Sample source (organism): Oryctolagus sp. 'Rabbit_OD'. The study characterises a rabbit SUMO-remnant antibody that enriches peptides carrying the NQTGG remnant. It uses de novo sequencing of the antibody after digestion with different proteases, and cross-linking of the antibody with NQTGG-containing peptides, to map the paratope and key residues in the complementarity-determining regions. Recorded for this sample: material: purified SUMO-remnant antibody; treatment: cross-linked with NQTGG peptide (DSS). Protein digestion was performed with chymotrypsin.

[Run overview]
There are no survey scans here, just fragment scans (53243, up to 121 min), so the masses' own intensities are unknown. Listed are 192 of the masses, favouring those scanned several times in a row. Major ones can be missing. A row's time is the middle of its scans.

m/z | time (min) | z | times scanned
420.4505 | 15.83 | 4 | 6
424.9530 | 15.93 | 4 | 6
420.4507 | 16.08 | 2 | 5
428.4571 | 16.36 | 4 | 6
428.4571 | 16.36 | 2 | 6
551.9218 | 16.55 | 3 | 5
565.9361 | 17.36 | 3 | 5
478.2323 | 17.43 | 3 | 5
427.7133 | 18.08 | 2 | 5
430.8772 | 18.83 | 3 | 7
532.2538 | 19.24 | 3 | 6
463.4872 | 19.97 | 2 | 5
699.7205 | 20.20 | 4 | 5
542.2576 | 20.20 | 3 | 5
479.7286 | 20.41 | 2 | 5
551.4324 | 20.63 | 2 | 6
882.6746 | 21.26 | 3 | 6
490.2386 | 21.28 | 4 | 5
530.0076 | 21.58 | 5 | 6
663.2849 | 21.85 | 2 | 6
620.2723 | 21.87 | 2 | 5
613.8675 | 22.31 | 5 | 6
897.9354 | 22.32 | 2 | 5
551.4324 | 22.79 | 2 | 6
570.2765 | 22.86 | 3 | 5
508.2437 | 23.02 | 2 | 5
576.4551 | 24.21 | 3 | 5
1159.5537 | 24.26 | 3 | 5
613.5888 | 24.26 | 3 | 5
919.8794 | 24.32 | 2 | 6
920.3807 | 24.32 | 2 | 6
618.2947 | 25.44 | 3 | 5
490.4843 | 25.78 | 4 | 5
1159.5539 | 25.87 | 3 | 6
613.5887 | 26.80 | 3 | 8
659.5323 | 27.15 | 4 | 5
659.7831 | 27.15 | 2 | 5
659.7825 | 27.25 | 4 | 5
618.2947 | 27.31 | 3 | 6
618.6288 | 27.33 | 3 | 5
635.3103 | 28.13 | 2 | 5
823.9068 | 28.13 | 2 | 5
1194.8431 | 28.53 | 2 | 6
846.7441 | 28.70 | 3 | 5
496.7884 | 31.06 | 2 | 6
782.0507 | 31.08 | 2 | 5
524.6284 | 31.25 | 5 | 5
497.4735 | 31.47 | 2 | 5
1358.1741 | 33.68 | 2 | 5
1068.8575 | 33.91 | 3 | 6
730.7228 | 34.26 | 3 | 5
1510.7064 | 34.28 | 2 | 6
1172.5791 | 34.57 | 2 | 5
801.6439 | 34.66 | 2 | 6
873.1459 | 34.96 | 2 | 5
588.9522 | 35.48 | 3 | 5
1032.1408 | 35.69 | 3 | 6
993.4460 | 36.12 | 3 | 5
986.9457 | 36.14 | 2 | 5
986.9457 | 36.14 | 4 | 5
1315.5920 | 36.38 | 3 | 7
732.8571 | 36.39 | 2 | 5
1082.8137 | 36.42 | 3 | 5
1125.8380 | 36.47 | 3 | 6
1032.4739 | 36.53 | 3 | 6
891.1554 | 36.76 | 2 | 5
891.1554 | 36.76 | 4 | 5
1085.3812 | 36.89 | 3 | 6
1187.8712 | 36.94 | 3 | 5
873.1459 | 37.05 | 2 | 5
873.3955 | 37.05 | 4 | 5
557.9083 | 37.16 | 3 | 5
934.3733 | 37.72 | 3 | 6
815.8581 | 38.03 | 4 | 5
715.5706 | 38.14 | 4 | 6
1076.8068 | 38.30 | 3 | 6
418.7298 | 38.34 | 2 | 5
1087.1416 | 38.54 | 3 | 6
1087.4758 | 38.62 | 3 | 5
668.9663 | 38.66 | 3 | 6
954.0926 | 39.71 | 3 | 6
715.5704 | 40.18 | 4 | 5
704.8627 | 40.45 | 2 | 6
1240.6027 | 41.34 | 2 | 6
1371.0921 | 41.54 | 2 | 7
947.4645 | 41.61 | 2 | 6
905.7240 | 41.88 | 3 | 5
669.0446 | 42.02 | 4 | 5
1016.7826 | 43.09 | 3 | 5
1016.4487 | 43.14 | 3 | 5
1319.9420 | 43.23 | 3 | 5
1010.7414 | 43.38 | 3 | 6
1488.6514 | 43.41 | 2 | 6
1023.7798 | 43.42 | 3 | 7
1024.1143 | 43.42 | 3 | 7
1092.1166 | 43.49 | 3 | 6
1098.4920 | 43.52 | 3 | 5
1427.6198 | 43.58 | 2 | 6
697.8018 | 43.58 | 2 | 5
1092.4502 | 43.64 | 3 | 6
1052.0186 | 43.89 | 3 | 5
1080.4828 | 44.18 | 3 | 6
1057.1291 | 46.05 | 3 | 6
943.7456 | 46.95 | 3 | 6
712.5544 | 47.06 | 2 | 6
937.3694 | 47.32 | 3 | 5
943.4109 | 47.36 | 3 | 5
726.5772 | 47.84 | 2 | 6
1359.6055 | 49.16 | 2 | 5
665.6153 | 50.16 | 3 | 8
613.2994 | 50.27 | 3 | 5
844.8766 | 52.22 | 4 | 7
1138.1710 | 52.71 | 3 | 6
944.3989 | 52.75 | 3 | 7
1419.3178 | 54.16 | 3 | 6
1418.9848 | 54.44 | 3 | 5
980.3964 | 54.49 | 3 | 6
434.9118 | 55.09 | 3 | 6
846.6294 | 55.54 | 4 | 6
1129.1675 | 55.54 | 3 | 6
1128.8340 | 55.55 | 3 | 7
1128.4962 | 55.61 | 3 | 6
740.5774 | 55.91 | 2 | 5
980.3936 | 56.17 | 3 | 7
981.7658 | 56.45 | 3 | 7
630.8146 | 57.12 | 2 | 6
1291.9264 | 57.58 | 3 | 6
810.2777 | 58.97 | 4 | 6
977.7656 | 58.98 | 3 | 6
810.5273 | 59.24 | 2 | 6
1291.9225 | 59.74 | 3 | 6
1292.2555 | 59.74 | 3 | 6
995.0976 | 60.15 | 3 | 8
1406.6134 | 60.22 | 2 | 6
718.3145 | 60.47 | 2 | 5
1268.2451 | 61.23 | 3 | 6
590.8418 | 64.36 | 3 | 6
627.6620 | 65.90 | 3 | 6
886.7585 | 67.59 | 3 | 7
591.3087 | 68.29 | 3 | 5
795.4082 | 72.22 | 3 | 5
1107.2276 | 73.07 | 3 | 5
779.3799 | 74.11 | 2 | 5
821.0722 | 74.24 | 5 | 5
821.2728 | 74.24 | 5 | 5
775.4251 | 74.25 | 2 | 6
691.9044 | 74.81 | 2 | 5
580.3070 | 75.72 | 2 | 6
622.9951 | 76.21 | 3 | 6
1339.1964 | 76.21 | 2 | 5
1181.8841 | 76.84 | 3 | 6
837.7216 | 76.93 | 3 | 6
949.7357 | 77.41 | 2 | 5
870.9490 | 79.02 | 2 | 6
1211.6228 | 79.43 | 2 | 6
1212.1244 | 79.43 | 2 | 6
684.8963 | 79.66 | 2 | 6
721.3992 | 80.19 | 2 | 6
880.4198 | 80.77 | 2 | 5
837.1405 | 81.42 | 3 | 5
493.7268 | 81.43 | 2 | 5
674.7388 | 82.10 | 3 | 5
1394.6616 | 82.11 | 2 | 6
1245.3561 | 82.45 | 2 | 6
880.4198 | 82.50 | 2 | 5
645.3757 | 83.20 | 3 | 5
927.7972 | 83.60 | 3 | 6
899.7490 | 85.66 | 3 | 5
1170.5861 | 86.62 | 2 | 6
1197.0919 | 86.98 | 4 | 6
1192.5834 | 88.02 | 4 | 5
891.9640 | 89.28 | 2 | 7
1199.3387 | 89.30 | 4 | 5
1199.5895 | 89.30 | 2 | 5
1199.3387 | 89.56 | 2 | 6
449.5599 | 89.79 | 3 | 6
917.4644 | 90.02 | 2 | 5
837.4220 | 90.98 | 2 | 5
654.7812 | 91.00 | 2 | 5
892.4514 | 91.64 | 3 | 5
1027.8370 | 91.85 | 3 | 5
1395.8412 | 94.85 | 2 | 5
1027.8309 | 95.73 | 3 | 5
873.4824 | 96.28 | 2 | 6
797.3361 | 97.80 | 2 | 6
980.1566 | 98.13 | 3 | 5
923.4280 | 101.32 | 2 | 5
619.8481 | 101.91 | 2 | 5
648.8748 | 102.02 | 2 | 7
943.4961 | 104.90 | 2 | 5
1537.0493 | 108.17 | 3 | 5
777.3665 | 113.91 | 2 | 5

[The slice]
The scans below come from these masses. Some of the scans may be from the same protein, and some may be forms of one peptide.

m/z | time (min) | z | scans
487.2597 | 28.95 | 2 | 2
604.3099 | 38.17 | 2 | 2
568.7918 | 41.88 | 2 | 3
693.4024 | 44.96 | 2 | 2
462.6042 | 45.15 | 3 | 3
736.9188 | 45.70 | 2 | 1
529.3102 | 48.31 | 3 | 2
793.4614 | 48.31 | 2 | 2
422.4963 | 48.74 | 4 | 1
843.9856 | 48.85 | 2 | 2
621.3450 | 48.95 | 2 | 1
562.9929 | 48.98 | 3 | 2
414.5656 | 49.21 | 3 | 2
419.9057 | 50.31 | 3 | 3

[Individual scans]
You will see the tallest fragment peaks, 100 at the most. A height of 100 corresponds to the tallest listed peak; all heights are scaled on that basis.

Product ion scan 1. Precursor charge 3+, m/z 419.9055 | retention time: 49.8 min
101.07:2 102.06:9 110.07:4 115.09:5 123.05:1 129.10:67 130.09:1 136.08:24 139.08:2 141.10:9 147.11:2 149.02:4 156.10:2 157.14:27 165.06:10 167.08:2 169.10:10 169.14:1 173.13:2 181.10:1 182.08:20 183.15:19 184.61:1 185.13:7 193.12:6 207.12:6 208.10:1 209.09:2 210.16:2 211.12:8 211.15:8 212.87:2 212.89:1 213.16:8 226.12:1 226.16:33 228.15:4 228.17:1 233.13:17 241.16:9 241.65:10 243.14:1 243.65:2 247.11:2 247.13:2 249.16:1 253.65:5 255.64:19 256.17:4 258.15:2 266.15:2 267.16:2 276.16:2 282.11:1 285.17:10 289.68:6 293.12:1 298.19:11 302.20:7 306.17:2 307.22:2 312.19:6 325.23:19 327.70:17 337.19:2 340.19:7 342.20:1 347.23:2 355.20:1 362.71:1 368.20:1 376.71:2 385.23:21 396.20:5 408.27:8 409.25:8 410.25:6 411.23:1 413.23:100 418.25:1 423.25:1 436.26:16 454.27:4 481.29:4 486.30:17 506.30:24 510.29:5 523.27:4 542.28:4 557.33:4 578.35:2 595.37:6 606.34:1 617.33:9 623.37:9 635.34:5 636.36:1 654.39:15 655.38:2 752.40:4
Assignments:
- y1 +Y, 182.08
- y3 +KV, 409.25
- y4 +P, 506.30
- y4^2+, 253.65
- y5 +E, 635.34
- y7^2+ +PL, 423.25
- b2 +AR, 228.15
- b3 +G, 285.17
- b4 +Q, 413.23
- b4^2+, 207.12
- b5^2+ +P, 255.64
- b6 +L, 623.37
- b6^2+, 312.19
- b7 +E, 752.40
- b7^2+, 376.71
- y5-18, 617.33
- b2-17, 211.12
- b4-17, 396.20
- b5-17^2+, 247.13
- b6-17, 606.34
- a4, 385.23
- a6, 595.37
- internal PKV, 325.23
- internal EPK-18, 337.19
- internal PLE, 340.19
- internal EPK, 355.20
- internal EPKV, 454.27
- immonium Q, 101.07
- immonium E, 102.06
- immonium Y, 136.08
Matches:
1. ARGQPLEPKVY - 99%

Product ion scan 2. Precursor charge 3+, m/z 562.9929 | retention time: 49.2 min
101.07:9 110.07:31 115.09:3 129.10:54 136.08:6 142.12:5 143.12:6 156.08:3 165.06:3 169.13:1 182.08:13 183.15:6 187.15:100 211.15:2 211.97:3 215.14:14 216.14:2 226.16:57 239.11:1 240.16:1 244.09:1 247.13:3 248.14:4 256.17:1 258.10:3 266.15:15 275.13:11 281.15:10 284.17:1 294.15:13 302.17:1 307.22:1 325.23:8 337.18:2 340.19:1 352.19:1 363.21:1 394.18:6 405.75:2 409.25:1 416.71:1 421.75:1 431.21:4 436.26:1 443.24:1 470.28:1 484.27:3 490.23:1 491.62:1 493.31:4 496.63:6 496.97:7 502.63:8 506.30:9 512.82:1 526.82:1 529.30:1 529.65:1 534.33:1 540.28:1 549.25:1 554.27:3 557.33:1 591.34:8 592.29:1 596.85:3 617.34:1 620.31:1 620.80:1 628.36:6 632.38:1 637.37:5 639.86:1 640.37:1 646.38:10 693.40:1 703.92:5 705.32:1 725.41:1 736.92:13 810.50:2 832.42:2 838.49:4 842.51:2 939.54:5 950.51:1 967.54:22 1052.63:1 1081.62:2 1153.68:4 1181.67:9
Against scan 1, this peptide measures about 429.26 Da heavier. Recurring here: scan 1's y1, y3 and y4. Moved by the same mass, divided by the ion's charge: that scan's b4^2+ to 421.75 (b8^2+ here), b5^2+ to 470.28 (b9^2+ here), b6 to 1052.63 (b10 here), b6^2+ to 526.82 (b10^2+ here), b7 to 1181.67 (b11 here).
Assignments:
- y1 +Y, 182.08
- y2 +V, 281.15
- y3 +K, 409.25
- y4 +P, 506.30
- y12^2+, 693.40
- y13^2+ +S, 736.92
- y13^3+, 491.62
- b2 +TI, 215.14
- b3 +S, 302.17
- b8^2+, 421.75
- b9 +P, 939.54
- b9^2+, 470.28
- b10 +L, 1052.63
- b10^2+, 526.82
- b11 +E, 1181.67
- b11^2+, 591.34
- b12^2+ +P, 639.86
- b13^2+ +K, 703.92
- y5-18, 617.34
- b5-17, 484.27
- a2, 187.15
- a11, 1153.68
- internal PKV, 325.23
- internal PLE, 340.19
- immonium Q, 101.07
- immonium Y, 136.08
- b12^2+ isotope, 640.37
Matches:
1. TISKARGQPLEPKVY - 99%

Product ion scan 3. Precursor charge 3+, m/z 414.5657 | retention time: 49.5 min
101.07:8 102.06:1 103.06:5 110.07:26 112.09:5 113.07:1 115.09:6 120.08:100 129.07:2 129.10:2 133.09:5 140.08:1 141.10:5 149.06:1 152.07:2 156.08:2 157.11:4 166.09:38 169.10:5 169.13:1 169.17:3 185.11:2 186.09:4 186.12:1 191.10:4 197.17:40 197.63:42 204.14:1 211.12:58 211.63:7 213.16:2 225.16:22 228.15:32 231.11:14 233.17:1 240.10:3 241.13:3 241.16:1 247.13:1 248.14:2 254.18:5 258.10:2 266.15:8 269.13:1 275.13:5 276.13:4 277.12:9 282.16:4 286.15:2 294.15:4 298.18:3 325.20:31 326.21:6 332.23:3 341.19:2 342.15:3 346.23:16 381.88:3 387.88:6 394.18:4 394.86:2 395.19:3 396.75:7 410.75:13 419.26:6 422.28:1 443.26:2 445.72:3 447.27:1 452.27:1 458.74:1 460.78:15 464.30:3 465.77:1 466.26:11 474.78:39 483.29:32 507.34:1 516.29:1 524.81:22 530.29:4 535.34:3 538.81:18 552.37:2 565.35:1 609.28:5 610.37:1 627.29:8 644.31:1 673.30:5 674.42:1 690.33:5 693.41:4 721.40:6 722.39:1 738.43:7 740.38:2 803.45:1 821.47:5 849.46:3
Assignments:
- y1 +F, 166.09
- y2 +Q, 294.15
- b2 +AR, 228.15
- b3 +P, 325.20
- b4^2+ +P, 211.63
- b5 +L, 535.34
- b6^2+ +R, 346.23
- b7^2+ +E, 410.75
- b8^2+ +Q, 474.78
- b9^2+ +Q, 538.81
- y2-18, 276.13
- y2-17, 277.12
- y5-17, 690.33
- b2-17, 211.12
- b6-17, 674.42
- b8-18^2+, 465.77
- b8-17^2+, 466.26
- b9-17^2+, 530.29
- a5, 507.34
- internal RE, 286.15
- internal RPPL, 464.30
- immonium Q, 101.07
- immonium E, 102.06
- immonium R-17, 112.09
- immonium F, 120.08
Matches:
1. ARPPLREQQF - 99%

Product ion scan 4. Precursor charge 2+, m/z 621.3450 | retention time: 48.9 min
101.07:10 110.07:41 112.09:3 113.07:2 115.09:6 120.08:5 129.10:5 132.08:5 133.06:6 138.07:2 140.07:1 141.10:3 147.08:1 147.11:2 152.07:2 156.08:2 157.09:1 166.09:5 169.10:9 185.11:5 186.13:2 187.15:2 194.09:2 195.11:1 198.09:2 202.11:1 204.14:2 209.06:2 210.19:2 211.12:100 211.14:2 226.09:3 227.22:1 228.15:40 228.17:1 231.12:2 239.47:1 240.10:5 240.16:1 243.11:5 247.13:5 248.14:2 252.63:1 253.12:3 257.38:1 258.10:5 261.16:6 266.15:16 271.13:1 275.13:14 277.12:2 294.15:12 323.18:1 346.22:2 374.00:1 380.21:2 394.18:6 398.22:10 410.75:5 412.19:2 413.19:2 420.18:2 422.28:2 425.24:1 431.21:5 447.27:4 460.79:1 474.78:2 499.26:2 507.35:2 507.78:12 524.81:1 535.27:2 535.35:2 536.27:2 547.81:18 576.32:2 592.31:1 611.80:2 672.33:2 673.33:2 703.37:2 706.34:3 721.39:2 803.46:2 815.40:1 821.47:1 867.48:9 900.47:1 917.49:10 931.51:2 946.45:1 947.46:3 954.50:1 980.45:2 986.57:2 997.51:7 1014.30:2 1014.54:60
The same neutral mass as scan 3, at another charge. Shared peaks include that scan's b2, b6^2+, b7^2+, b8^2+, y1 and y2.
Assignments:
- y1 +F, 166.09
- y2 +Q, 294.15
- y7, 917.49
- y8 +P, 1014.54
- y8^2+, 507.78
- b2 +AR, 228.15
- b6^2+, 346.22
- b7^2+ +E, 410.75
- b8^2+ +Q, 474.78
- y2-17, 277.12
- y7-17, 900.47
- y8-17^2+, 499.26
- b2-17, 211.12
- b7-17, 803.46
- internal PP, 195.11
- immonium Q, 101.07
- immonium R-17, 112.09
- immonium F, 120.08
Matches:
1. ARPPLREQQF - 99%

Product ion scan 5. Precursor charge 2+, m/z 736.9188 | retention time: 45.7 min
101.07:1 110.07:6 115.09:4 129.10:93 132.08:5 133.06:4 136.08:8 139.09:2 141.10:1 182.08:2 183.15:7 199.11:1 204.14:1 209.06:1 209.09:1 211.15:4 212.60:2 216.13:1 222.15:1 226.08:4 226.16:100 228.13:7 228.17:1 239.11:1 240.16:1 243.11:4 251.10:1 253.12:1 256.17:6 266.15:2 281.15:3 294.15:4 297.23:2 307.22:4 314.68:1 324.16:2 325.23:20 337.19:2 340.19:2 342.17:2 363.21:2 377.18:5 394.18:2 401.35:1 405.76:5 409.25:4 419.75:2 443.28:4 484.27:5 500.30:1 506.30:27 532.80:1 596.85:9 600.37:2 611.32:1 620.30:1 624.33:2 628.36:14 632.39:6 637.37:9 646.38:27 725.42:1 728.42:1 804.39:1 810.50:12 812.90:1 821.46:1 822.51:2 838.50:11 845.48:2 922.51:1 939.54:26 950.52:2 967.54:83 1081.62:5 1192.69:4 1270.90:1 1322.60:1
Compared with scan 2, the neutral mass is about 214.13 Da lighter. The peaks in common include that scan's y1, y2, y3 and y4. Shifted by that mass, divided by the ion's charge: scan 2's b8^2+ to 314.68 (b6^2+ here), b9 to 725.42 (b7 here), b9^2+ to 363.21 (b7^2+ here), b10 to 838.50 (b8 here), b10^2+ to 419.75 (b8^2+ here).
Assignments:
- y1 +Y, 182.08
- y2 +V, 281.15
- y3 +K, 409.25
- y4 +P, 506.30
- y7 +PLE, 845.48
- b2 +SK, 216.13
- b4 +AR, 443.28
- b5 +G, 500.30
- b6 +Q, 628.36
- b6^2+, 314.68
- b7 +P, 725.42
- b7^2+, 363.21
- b8 +L, 838.50
- b8^2+, 419.75
- b9 +E, 967.54
- b9^2+, 484.27
- b10^2+ +P, 532.80
- b11 +K, 1192.69
- b11^2+, 596.85
- b12^2+ +V, 646.38
- b2-17, 199.11
- b9-17, 950.52
- b12-18^2+, 637.37
- a6, 600.37
- a8, 810.50
- a9, 939.54
- internal PKV, 325.23
- internal PLE, 340.19
- immonium Q, 101.07
- immonium Y, 136.08
Matches:
1. SKARGQPLEPKVY - 99%

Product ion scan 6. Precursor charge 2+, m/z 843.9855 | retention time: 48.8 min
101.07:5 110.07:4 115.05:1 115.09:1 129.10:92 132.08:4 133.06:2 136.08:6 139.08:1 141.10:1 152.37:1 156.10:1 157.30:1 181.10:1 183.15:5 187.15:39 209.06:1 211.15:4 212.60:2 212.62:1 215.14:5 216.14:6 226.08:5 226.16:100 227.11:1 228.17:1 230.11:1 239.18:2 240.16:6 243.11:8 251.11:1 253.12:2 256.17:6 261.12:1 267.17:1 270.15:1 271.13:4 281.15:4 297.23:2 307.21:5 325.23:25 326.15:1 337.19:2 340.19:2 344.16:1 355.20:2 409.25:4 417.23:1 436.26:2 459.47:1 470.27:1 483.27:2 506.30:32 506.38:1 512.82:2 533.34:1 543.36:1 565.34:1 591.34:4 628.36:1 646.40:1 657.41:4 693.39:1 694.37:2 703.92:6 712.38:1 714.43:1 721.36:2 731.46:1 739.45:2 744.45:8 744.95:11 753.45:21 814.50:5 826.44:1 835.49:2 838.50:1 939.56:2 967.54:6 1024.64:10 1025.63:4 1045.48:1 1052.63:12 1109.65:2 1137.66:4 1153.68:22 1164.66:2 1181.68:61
Same neutral mass as scan 2, at another charge and at about the same time. Recurring here: scan 2's b10, b11, b11^2+, b13^2+, y2, y3, y4 and y12^2+.
Assignments:
- y2 +VY, 281.15
- y3 +K, 409.25
- y4 +P, 506.30
- y12^2+, 693.39
- b2 +TI, 215.14
- b6, 657.41
- b7 +G, 714.43
- b9 +QP, 939.56
- b9^2+, 470.27
- b10 +L, 1052.63
- b11 +E, 1181.68
- b11^2+, 591.34
- b13^2+ +PK, 703.92
- b14^2+ +V, 753.45
- b11-17, 1164.66
- b14-18^2+, 744.45
- b14-17^2+, 744.95
- a2, 187.15
- a10, 1024.64
- a11, 1153.68
- prec-17^2+, 835.49
- internal PKV, 325.23
- internal EPK-18, 337.19
- internal PLE, 340.19
- internal EPK, 355.20
- internal PLEPK, 565.34
- immonium Q, 101.07
- immonium Y, 136.08
Matches:
1. TISKARGQPLEPKVY - 98%

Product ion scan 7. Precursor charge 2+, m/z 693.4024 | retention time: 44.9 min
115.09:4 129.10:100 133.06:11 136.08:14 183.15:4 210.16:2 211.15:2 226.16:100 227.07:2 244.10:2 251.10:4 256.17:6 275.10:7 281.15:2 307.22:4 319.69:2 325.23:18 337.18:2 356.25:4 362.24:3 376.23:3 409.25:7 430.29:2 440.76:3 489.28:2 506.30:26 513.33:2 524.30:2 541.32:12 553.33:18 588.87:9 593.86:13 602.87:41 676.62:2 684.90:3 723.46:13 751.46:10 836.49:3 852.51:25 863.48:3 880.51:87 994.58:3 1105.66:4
Compared with scan 5, the neutral mass is about 87.03 Da lighter. Shared peaks include that scan's y2, y3 and y4. Moved by the same mass, divided by the ion's charge: scan 5's b4 to 356.25 (b3 here), b6 to 541.32 (b5 here), b7^2+ to 319.69 (b6^2+ here), b8 to 751.46 (b7 here), b8^2+ to 376.23 (b7^2+ here).
Assignments:
- y2 +VY, 281.15
- y3 +K, 409.25
- y4 +P, 506.30
- b3 +KAR, 356.25
- b5 +GQ, 541.32
- b6^2+ +P, 319.69
- b7 +L, 751.46
- b7^2+, 376.23
- b8 +E, 880.51
- b8^2+, 440.76
- b9^2+ +P, 489.28
- b10 +K, 1105.66
- b10^2+, 553.33
- b11^2+ +V, 602.87
- b5-17, 524.30
- b8-17, 863.48
- b11-18^2+, 593.86
- a8, 852.51
- prec-17^2+, 684.90
- internal PL-28, 183.15
- internal PL, 211.15
- internal PK, 226.16
- internal PKV, 325.23
- immonium Y, 136.08
Matches:
1. KARGQPLEPKVY - 99%

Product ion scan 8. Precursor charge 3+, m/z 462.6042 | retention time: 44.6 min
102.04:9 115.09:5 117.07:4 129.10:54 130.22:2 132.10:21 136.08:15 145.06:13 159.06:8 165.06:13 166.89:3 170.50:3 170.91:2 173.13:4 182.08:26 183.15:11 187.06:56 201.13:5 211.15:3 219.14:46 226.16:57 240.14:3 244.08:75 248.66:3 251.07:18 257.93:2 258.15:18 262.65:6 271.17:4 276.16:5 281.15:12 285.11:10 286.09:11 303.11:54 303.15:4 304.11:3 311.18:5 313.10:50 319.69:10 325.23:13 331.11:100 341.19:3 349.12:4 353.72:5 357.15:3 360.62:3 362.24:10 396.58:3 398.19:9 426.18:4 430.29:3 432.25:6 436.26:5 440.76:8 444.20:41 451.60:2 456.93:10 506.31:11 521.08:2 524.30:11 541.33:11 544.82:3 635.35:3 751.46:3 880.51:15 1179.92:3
Same neutral mass as scan 7, at another charge and at about the same time. Shared peaks include scan 7's b5, b6^2+, b7, b8, b8^2+, y2 and y4.
Assignments:
- y1 +Y, 182.08
- y2 +V, 281.15
- y4 +PK, 506.31
- y5 +E, 635.35
- b5, 541.33
- b5^2+, 271.17
- b6^2+ +P, 319.69
- b7 +L, 751.46
- b8 +E, 880.51
- b8^2+, 440.76
- b5-17, 524.30
- b5-17^2+, 262.65
- b6-17^2+, 311.18
- b8-17^2+, 432.25
- b10-17^2+, 544.82
- prec-17^3+, 456.93
- immonium Y, 136.08
Matches:
1. KARGQPLEPKVY - 99%

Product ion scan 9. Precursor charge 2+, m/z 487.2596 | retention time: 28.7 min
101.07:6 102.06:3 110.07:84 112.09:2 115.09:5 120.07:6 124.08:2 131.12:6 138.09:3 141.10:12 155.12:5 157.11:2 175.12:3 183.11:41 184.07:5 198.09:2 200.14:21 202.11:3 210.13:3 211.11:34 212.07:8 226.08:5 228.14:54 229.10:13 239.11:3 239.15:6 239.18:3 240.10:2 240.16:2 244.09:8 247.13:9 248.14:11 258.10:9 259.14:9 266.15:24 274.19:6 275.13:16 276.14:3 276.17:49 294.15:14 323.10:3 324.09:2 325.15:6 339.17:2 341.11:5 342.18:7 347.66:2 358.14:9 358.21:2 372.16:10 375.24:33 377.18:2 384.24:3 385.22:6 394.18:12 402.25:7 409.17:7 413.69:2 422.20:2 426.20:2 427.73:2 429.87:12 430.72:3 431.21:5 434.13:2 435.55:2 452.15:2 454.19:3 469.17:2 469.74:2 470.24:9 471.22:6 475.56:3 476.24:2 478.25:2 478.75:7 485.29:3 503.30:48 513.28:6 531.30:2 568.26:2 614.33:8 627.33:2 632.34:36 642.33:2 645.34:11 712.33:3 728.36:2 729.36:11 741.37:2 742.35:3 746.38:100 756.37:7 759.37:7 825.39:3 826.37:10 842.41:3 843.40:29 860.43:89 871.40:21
Assignments:
- y1 +T, 120.07
- y2 +R, 276.17
- y3 +V, 375.24
- y4 +Q, 503.30
- y5 +E, 632.34
- y6 +N, 746.38
- y7 +N, 860.43
- y7^2+, 430.72
- b2 +IN, 228.14
- b3 +N, 342.18
- b4 +E, 471.22
- b7^2+ +QVR, 427.73
- y1-18, 102.06
- y2-17, 259.14
- y3-17, 358.21
- y4-18, 485.29
- y5-18, 614.33
- y6-17, 729.36
- y7-17, 843.40
- y7-17^2+, 422.20
- b2-18, 210.13
- b2-17, 211.11
- b3-17, 325.15
- b4-17, 454.19
- a2, 200.14
- prec-18^2+, 478.25
- prec-17^2+, 478.75
- internal NE-18, 226.08
- internal NN, 229.10
- internal NE, 244.09
- internal NNE, 358.14
- internal QVR, 384.24
- internal EQVR, 513.28
- immonium Q, 101.07
- immonium R-17, 112.09
Matches:
1. INNEQVRT - 99%

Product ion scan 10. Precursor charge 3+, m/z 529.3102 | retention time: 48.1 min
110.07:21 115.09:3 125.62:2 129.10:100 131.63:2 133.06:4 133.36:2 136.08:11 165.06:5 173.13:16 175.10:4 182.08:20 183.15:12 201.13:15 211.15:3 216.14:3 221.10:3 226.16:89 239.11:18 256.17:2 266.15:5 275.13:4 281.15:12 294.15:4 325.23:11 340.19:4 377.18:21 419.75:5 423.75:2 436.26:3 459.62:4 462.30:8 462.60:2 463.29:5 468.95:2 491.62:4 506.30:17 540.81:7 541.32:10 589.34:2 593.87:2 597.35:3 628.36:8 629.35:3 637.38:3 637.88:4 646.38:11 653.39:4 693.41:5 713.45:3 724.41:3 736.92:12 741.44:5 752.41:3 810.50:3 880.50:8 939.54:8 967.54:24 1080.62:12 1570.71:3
Against scan 6, this peptide measures about 101.05 Da lighter. Shared peaks include scan 6's y2, y4 and y12^2+. Moved by the same mass, divided by the ion's charge: scan 6's b9^2+ to 419.75 (b8^2+ here), b11 to 1080.62 (b10 here), b11^2+ to 540.81 (b10^2+ here), b13^2+ to 653.39 (b12^2+ here).
Assignments:
- y1 +Y, 182.08
- y2 +V, 281.15
- y4 +PK, 506.30
- y11^2+, 629.35
- y12^2+ +K, 693.41
- y12^3+, 462.60
- y13^2+ +S, 736.92
- y13^3+, 491.62
- b2 +IS, 201.13
- b7, 741.44
- b8^2+ +P, 419.75
- b10 +LE, 1080.62
- b10^2+, 540.81
- b11^2+ +P, 589.34
- b12^2+ +K, 653.39
- b7-17, 724.41
- a2, 173.13
- internal PKV, 325.23
- internal PLE, 340.19
- immonium Y, 136.08
Matches:
1. ISKARGQPLEPKVY - 99%

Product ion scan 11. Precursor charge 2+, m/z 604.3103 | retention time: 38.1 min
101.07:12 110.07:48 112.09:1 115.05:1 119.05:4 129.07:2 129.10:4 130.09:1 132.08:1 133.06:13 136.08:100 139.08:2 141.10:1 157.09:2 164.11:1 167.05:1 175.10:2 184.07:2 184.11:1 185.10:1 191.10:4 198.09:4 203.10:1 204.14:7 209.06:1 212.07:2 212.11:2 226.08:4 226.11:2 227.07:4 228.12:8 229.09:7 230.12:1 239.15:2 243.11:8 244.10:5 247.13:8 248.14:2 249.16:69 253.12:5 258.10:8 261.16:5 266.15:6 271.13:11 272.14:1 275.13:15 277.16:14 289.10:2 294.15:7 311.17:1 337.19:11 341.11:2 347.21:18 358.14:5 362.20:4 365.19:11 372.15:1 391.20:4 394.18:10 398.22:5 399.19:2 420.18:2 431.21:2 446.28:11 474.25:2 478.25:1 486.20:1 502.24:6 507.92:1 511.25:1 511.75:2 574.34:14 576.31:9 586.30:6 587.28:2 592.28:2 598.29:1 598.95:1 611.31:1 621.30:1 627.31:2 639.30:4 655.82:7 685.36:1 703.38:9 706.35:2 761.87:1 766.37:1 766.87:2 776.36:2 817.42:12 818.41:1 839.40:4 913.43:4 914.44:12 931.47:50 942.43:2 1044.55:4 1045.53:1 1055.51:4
Assignments:
- y2 +TA, 191.10
- y3 +R, 347.21
- y4 +V, 446.28
- y5 +Q, 574.34
- y6 +E, 703.38
- y7 +N, 817.42
- y8 +N, 931.47
- y9 +I, 1044.55
- b2 +YI, 277.16
- b3 +N, 391.20
- y8-17, 914.44
- a2, 249.16
- internal NE-18, 226.08
- internal NN, 229.09
- internal NE, 244.10
- internal NNE, 358.14
- internal NEQ, 372.15
- internal NNEQ, 486.20
- immonium Q, 101.07
- immonium R-17, 112.09
- immonium Y, 136.08
Matches:
1. YINNEQVRTA - 99%

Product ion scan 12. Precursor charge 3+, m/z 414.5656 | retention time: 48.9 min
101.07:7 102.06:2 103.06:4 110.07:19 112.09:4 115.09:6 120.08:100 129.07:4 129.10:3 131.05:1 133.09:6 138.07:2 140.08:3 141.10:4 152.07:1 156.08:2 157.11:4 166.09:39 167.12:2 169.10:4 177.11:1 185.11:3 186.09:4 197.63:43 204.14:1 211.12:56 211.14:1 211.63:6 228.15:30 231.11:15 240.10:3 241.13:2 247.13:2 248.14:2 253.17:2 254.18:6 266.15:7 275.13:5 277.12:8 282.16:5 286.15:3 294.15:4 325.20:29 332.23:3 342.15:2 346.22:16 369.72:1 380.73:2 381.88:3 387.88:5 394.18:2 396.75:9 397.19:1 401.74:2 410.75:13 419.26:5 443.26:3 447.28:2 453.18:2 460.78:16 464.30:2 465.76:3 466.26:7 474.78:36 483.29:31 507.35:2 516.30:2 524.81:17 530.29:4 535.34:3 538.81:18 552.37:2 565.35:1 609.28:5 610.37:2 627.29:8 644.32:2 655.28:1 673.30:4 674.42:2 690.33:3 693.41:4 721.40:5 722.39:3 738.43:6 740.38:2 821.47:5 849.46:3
Same precursor as scan 3. The peaks in common include scan 3's b4^2+, b5, b6^2+, b7^2+, b8^2+, b9^2+, y1 and y2.
Assignments:
- y1 +F, 166.09
- y2 +Q, 294.15
- b2 +AR, 228.15
- b3 +P, 325.20
- b4^2+ +P, 211.63
- b5 +L, 535.34
- b6^2+ +R, 346.22
- b7^2+ +E, 410.75
- b8^2+ +Q, 474.78
- b9^2+ +Q, 538.81
- y2-17, 277.12
- y5-17, 690.33
- b2-17, 211.12
- b6-17, 674.42
- b7-18^2+, 401.74
- b8-17^2+, 466.26
- b9-17^2+, 530.29
- a5, 507.35
- internal RE, 286.15
- internal RPPL, 464.30
- internal PPLREQ, 721.40
- immonium Q, 101.07
- immonium E, 102.06
- immonium R-17, 112.09
- immonium F, 120.08
Matches:
1. ARPPLREQQF - 99%

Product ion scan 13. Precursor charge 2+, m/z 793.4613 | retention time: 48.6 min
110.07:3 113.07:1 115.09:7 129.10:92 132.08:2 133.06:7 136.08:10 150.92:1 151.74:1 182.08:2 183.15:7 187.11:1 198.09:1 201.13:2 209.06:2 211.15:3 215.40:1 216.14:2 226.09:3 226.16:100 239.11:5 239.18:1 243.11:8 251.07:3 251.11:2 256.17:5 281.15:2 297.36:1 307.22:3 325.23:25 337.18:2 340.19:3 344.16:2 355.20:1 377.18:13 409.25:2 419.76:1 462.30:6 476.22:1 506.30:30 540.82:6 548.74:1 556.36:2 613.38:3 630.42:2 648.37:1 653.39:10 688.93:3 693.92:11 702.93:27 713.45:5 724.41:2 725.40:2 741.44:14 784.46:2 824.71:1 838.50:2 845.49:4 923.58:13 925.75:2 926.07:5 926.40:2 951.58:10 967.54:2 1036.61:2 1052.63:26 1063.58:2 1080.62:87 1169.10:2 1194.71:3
The same neutral mass as scan 10, in a different charge state and at about the same time. Recurring here: that scan's b7, b8^2+, b10, b10^2+, b12^2+, y1, y2 and y4.
Assignments:
- y1 +Y, 182.08
- y2 +V, 281.15
- y3 +K, 409.25
- y4 +P, 506.30
- y7 +PLE, 845.49
- b2 +IS, 201.13
- b5 +KAR, 556.36
- b6 +G, 613.38
- b7 +Q, 741.44
- b8 +P, 838.50
- b8^2+, 419.76
- b9 +L, 951.58
- b10 +E, 1080.62
- b10^2+, 540.82
- b12^2+ +PK, 653.39
- b13^2+ +V, 702.93
- b7-17, 724.41
- b13-18^2+, 693.92
- a7, 713.45
- a9, 923.58
- a10, 1052.63
- prec-18^2+, 784.46
- internal PKV, 325.23
- internal PLE, 340.19
- internal EPK, 355.20
- immonium Y, 136.08
Matches:
1. ISKARGQPLEPKVY - 99%

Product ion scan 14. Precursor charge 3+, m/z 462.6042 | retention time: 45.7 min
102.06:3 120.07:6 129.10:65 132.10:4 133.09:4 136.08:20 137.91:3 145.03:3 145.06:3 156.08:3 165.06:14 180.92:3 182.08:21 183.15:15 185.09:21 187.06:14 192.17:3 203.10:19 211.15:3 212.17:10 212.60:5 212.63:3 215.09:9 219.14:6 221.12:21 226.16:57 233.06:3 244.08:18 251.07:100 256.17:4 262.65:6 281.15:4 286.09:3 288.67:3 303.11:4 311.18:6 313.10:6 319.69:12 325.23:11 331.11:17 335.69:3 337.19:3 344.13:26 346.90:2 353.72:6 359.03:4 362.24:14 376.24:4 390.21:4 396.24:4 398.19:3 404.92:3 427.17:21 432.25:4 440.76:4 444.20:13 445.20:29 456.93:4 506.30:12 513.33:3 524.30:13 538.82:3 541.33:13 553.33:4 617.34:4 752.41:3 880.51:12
The same precursor as scan 8. The peaks in common include that scan's b5, b6^2+, b8, b8^2+, y1, y2 and y4.
Assignments:
- y1 +Y, 182.08
- y2 +V, 281.15
- y4 +PK, 506.30
- b5, 541.33
- b6^2+ +P, 319.69
- b7^2+ +L, 376.24
- b8 +E, 880.51
- b8^2+, 440.76
- b10^2+ +PK, 553.33
- y5-18, 617.34
- b4-17, 396.24
- b5-17, 524.30
- b5-17^2+, 262.65
- b6-17^2+, 311.18
- b8-17^2+, 432.25
- a5, 513.33
- prec-17^3+, 456.93
- immonium E, 102.06
- immonium Y, 136.08
Matches:
1. KARGQPLEPKVY - 99%

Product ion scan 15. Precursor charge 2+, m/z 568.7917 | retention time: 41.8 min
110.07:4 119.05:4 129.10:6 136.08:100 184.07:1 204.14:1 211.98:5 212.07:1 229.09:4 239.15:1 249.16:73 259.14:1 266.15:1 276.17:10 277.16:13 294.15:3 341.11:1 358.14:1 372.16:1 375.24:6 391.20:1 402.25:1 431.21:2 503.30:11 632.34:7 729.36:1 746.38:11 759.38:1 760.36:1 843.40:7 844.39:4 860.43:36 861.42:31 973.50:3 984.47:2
Relative to scan 11, this peptide measures about 71.04 Da lighter. Recurring here: scan 11's b2 and b3. Moved by the same mass: scan 11's y3 to 276.17 (y2 here), y4 to 375.24 (y3 here), y5 to 503.30 (y4 here), y6 to 632.34 (y5 here), y7 to 746.38 (y6 here).
Assignments:
- y2 +RT, 276.17
- y3 +V, 375.24
- y4 +Q, 503.30
- y5 +E, 632.34
- y6 +N, 746.38
- y7 +N, 860.43
- b2 +YI, 277.16
- b3 +N, 391.20
- b7, 861.42
- y6-17, 729.36
- b2-18, 259.14
- b7-18, 843.40
- b7-17, 844.39
- a2, 249.16
- internal NN, 229.09
- internal NNE, 358.14
- immonium Y, 136.08
Matches:
1. YINNEQVRT - 99%

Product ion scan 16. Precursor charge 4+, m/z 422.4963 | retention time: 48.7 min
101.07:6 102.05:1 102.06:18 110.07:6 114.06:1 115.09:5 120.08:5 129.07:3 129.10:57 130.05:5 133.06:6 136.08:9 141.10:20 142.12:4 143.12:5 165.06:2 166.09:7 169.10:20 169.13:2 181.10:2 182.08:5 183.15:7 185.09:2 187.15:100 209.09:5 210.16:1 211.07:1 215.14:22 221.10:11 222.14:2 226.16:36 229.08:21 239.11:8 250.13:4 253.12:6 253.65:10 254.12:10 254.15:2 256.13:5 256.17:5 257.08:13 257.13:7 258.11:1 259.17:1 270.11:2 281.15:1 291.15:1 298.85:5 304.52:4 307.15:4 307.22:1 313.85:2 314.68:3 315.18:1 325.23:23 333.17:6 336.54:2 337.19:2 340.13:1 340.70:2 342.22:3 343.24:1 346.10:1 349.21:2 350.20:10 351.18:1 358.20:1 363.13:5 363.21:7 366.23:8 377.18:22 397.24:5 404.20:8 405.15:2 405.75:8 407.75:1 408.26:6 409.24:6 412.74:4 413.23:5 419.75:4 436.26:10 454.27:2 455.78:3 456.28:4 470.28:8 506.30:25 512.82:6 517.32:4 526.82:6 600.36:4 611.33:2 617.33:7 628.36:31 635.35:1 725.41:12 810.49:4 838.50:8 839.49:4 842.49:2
The same neutral mass as scan 6, at another charge and at about the same time. Recurring here: that scan's b2, b9^2+, y2, y3 and y4.
Assignments:
- y1 +Y, 182.08
- y2 +V, 281.15
- y3 +K, 409.24
- y4 +P, 506.30
- y4^2+, 253.65
- y5 +E, 635.35
- b2 +TI, 215.14
- b8, 842.49
- b9^2+ +P, 470.28
- b9^3+, 313.85
- b10^2+ +L, 526.82
- y5-18, 617.33
- b8-18^2+, 412.74
- b8-17^2+, 413.23
- a2, 187.15
- internal PKV, 325.23
- internal EPKV, 454.27
- immonium Q, 101.07
- immonium E, 102.06
- immonium Y, 136.08
Matches:
1. TISKARGQPLEPKVY - 99%

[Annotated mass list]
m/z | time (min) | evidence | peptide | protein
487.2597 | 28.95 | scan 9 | INNEQVRT | Ig gamma chain C region (P01870)
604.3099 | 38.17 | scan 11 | YINNEQVRTA | Ig gamma chain C region (P01870)
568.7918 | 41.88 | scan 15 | YINNEQVRT | Ig gamma chain C region (P01870)
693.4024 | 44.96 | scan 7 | KARGQPLEPKVY | Ig gamma chain C region (P01870)
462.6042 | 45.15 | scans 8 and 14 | KARGQPLEPKVY | Ig gamma chain C region (P01870)
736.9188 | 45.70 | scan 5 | SKARGQPLEPKVY | Ig gamma chain C region (P01870)
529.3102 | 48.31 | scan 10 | ISKARGQPLEPKVY | Ig gamma chain C region (P01870)
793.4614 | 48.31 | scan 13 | ISKARGQPLEPKVY | Ig gamma chain C region (P01870)
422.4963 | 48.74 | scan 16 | TISKARGQPLEPKVY | Ig gamma chain C region (P01870)
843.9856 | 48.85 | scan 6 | TISKARGQPLEPKVY | Ig gamma chain C region (P01870)
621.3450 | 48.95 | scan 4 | ARPPLREQQF | Ig gamma chain C region (P01870)
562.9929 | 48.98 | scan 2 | TISKARGQPLEPKVY | Ig gamma chain C region (P01870)
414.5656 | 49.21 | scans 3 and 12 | ARPPLREQQF | Ig gamma chain C region (P01870)
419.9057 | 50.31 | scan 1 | ARGQPLEPKVY | Ig gamma chain C region (P01870)

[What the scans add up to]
- Scans 1, 2, 3, 4, 5, 6, 7, 8, 9, 10, 11, 12, 13, 14, 15 and 16: 9 peptides of Ig gamma chain C region (P01870, Oryctolagus cuniculus). These scans cover residues 154-172 and 211-225 of its 323 residues.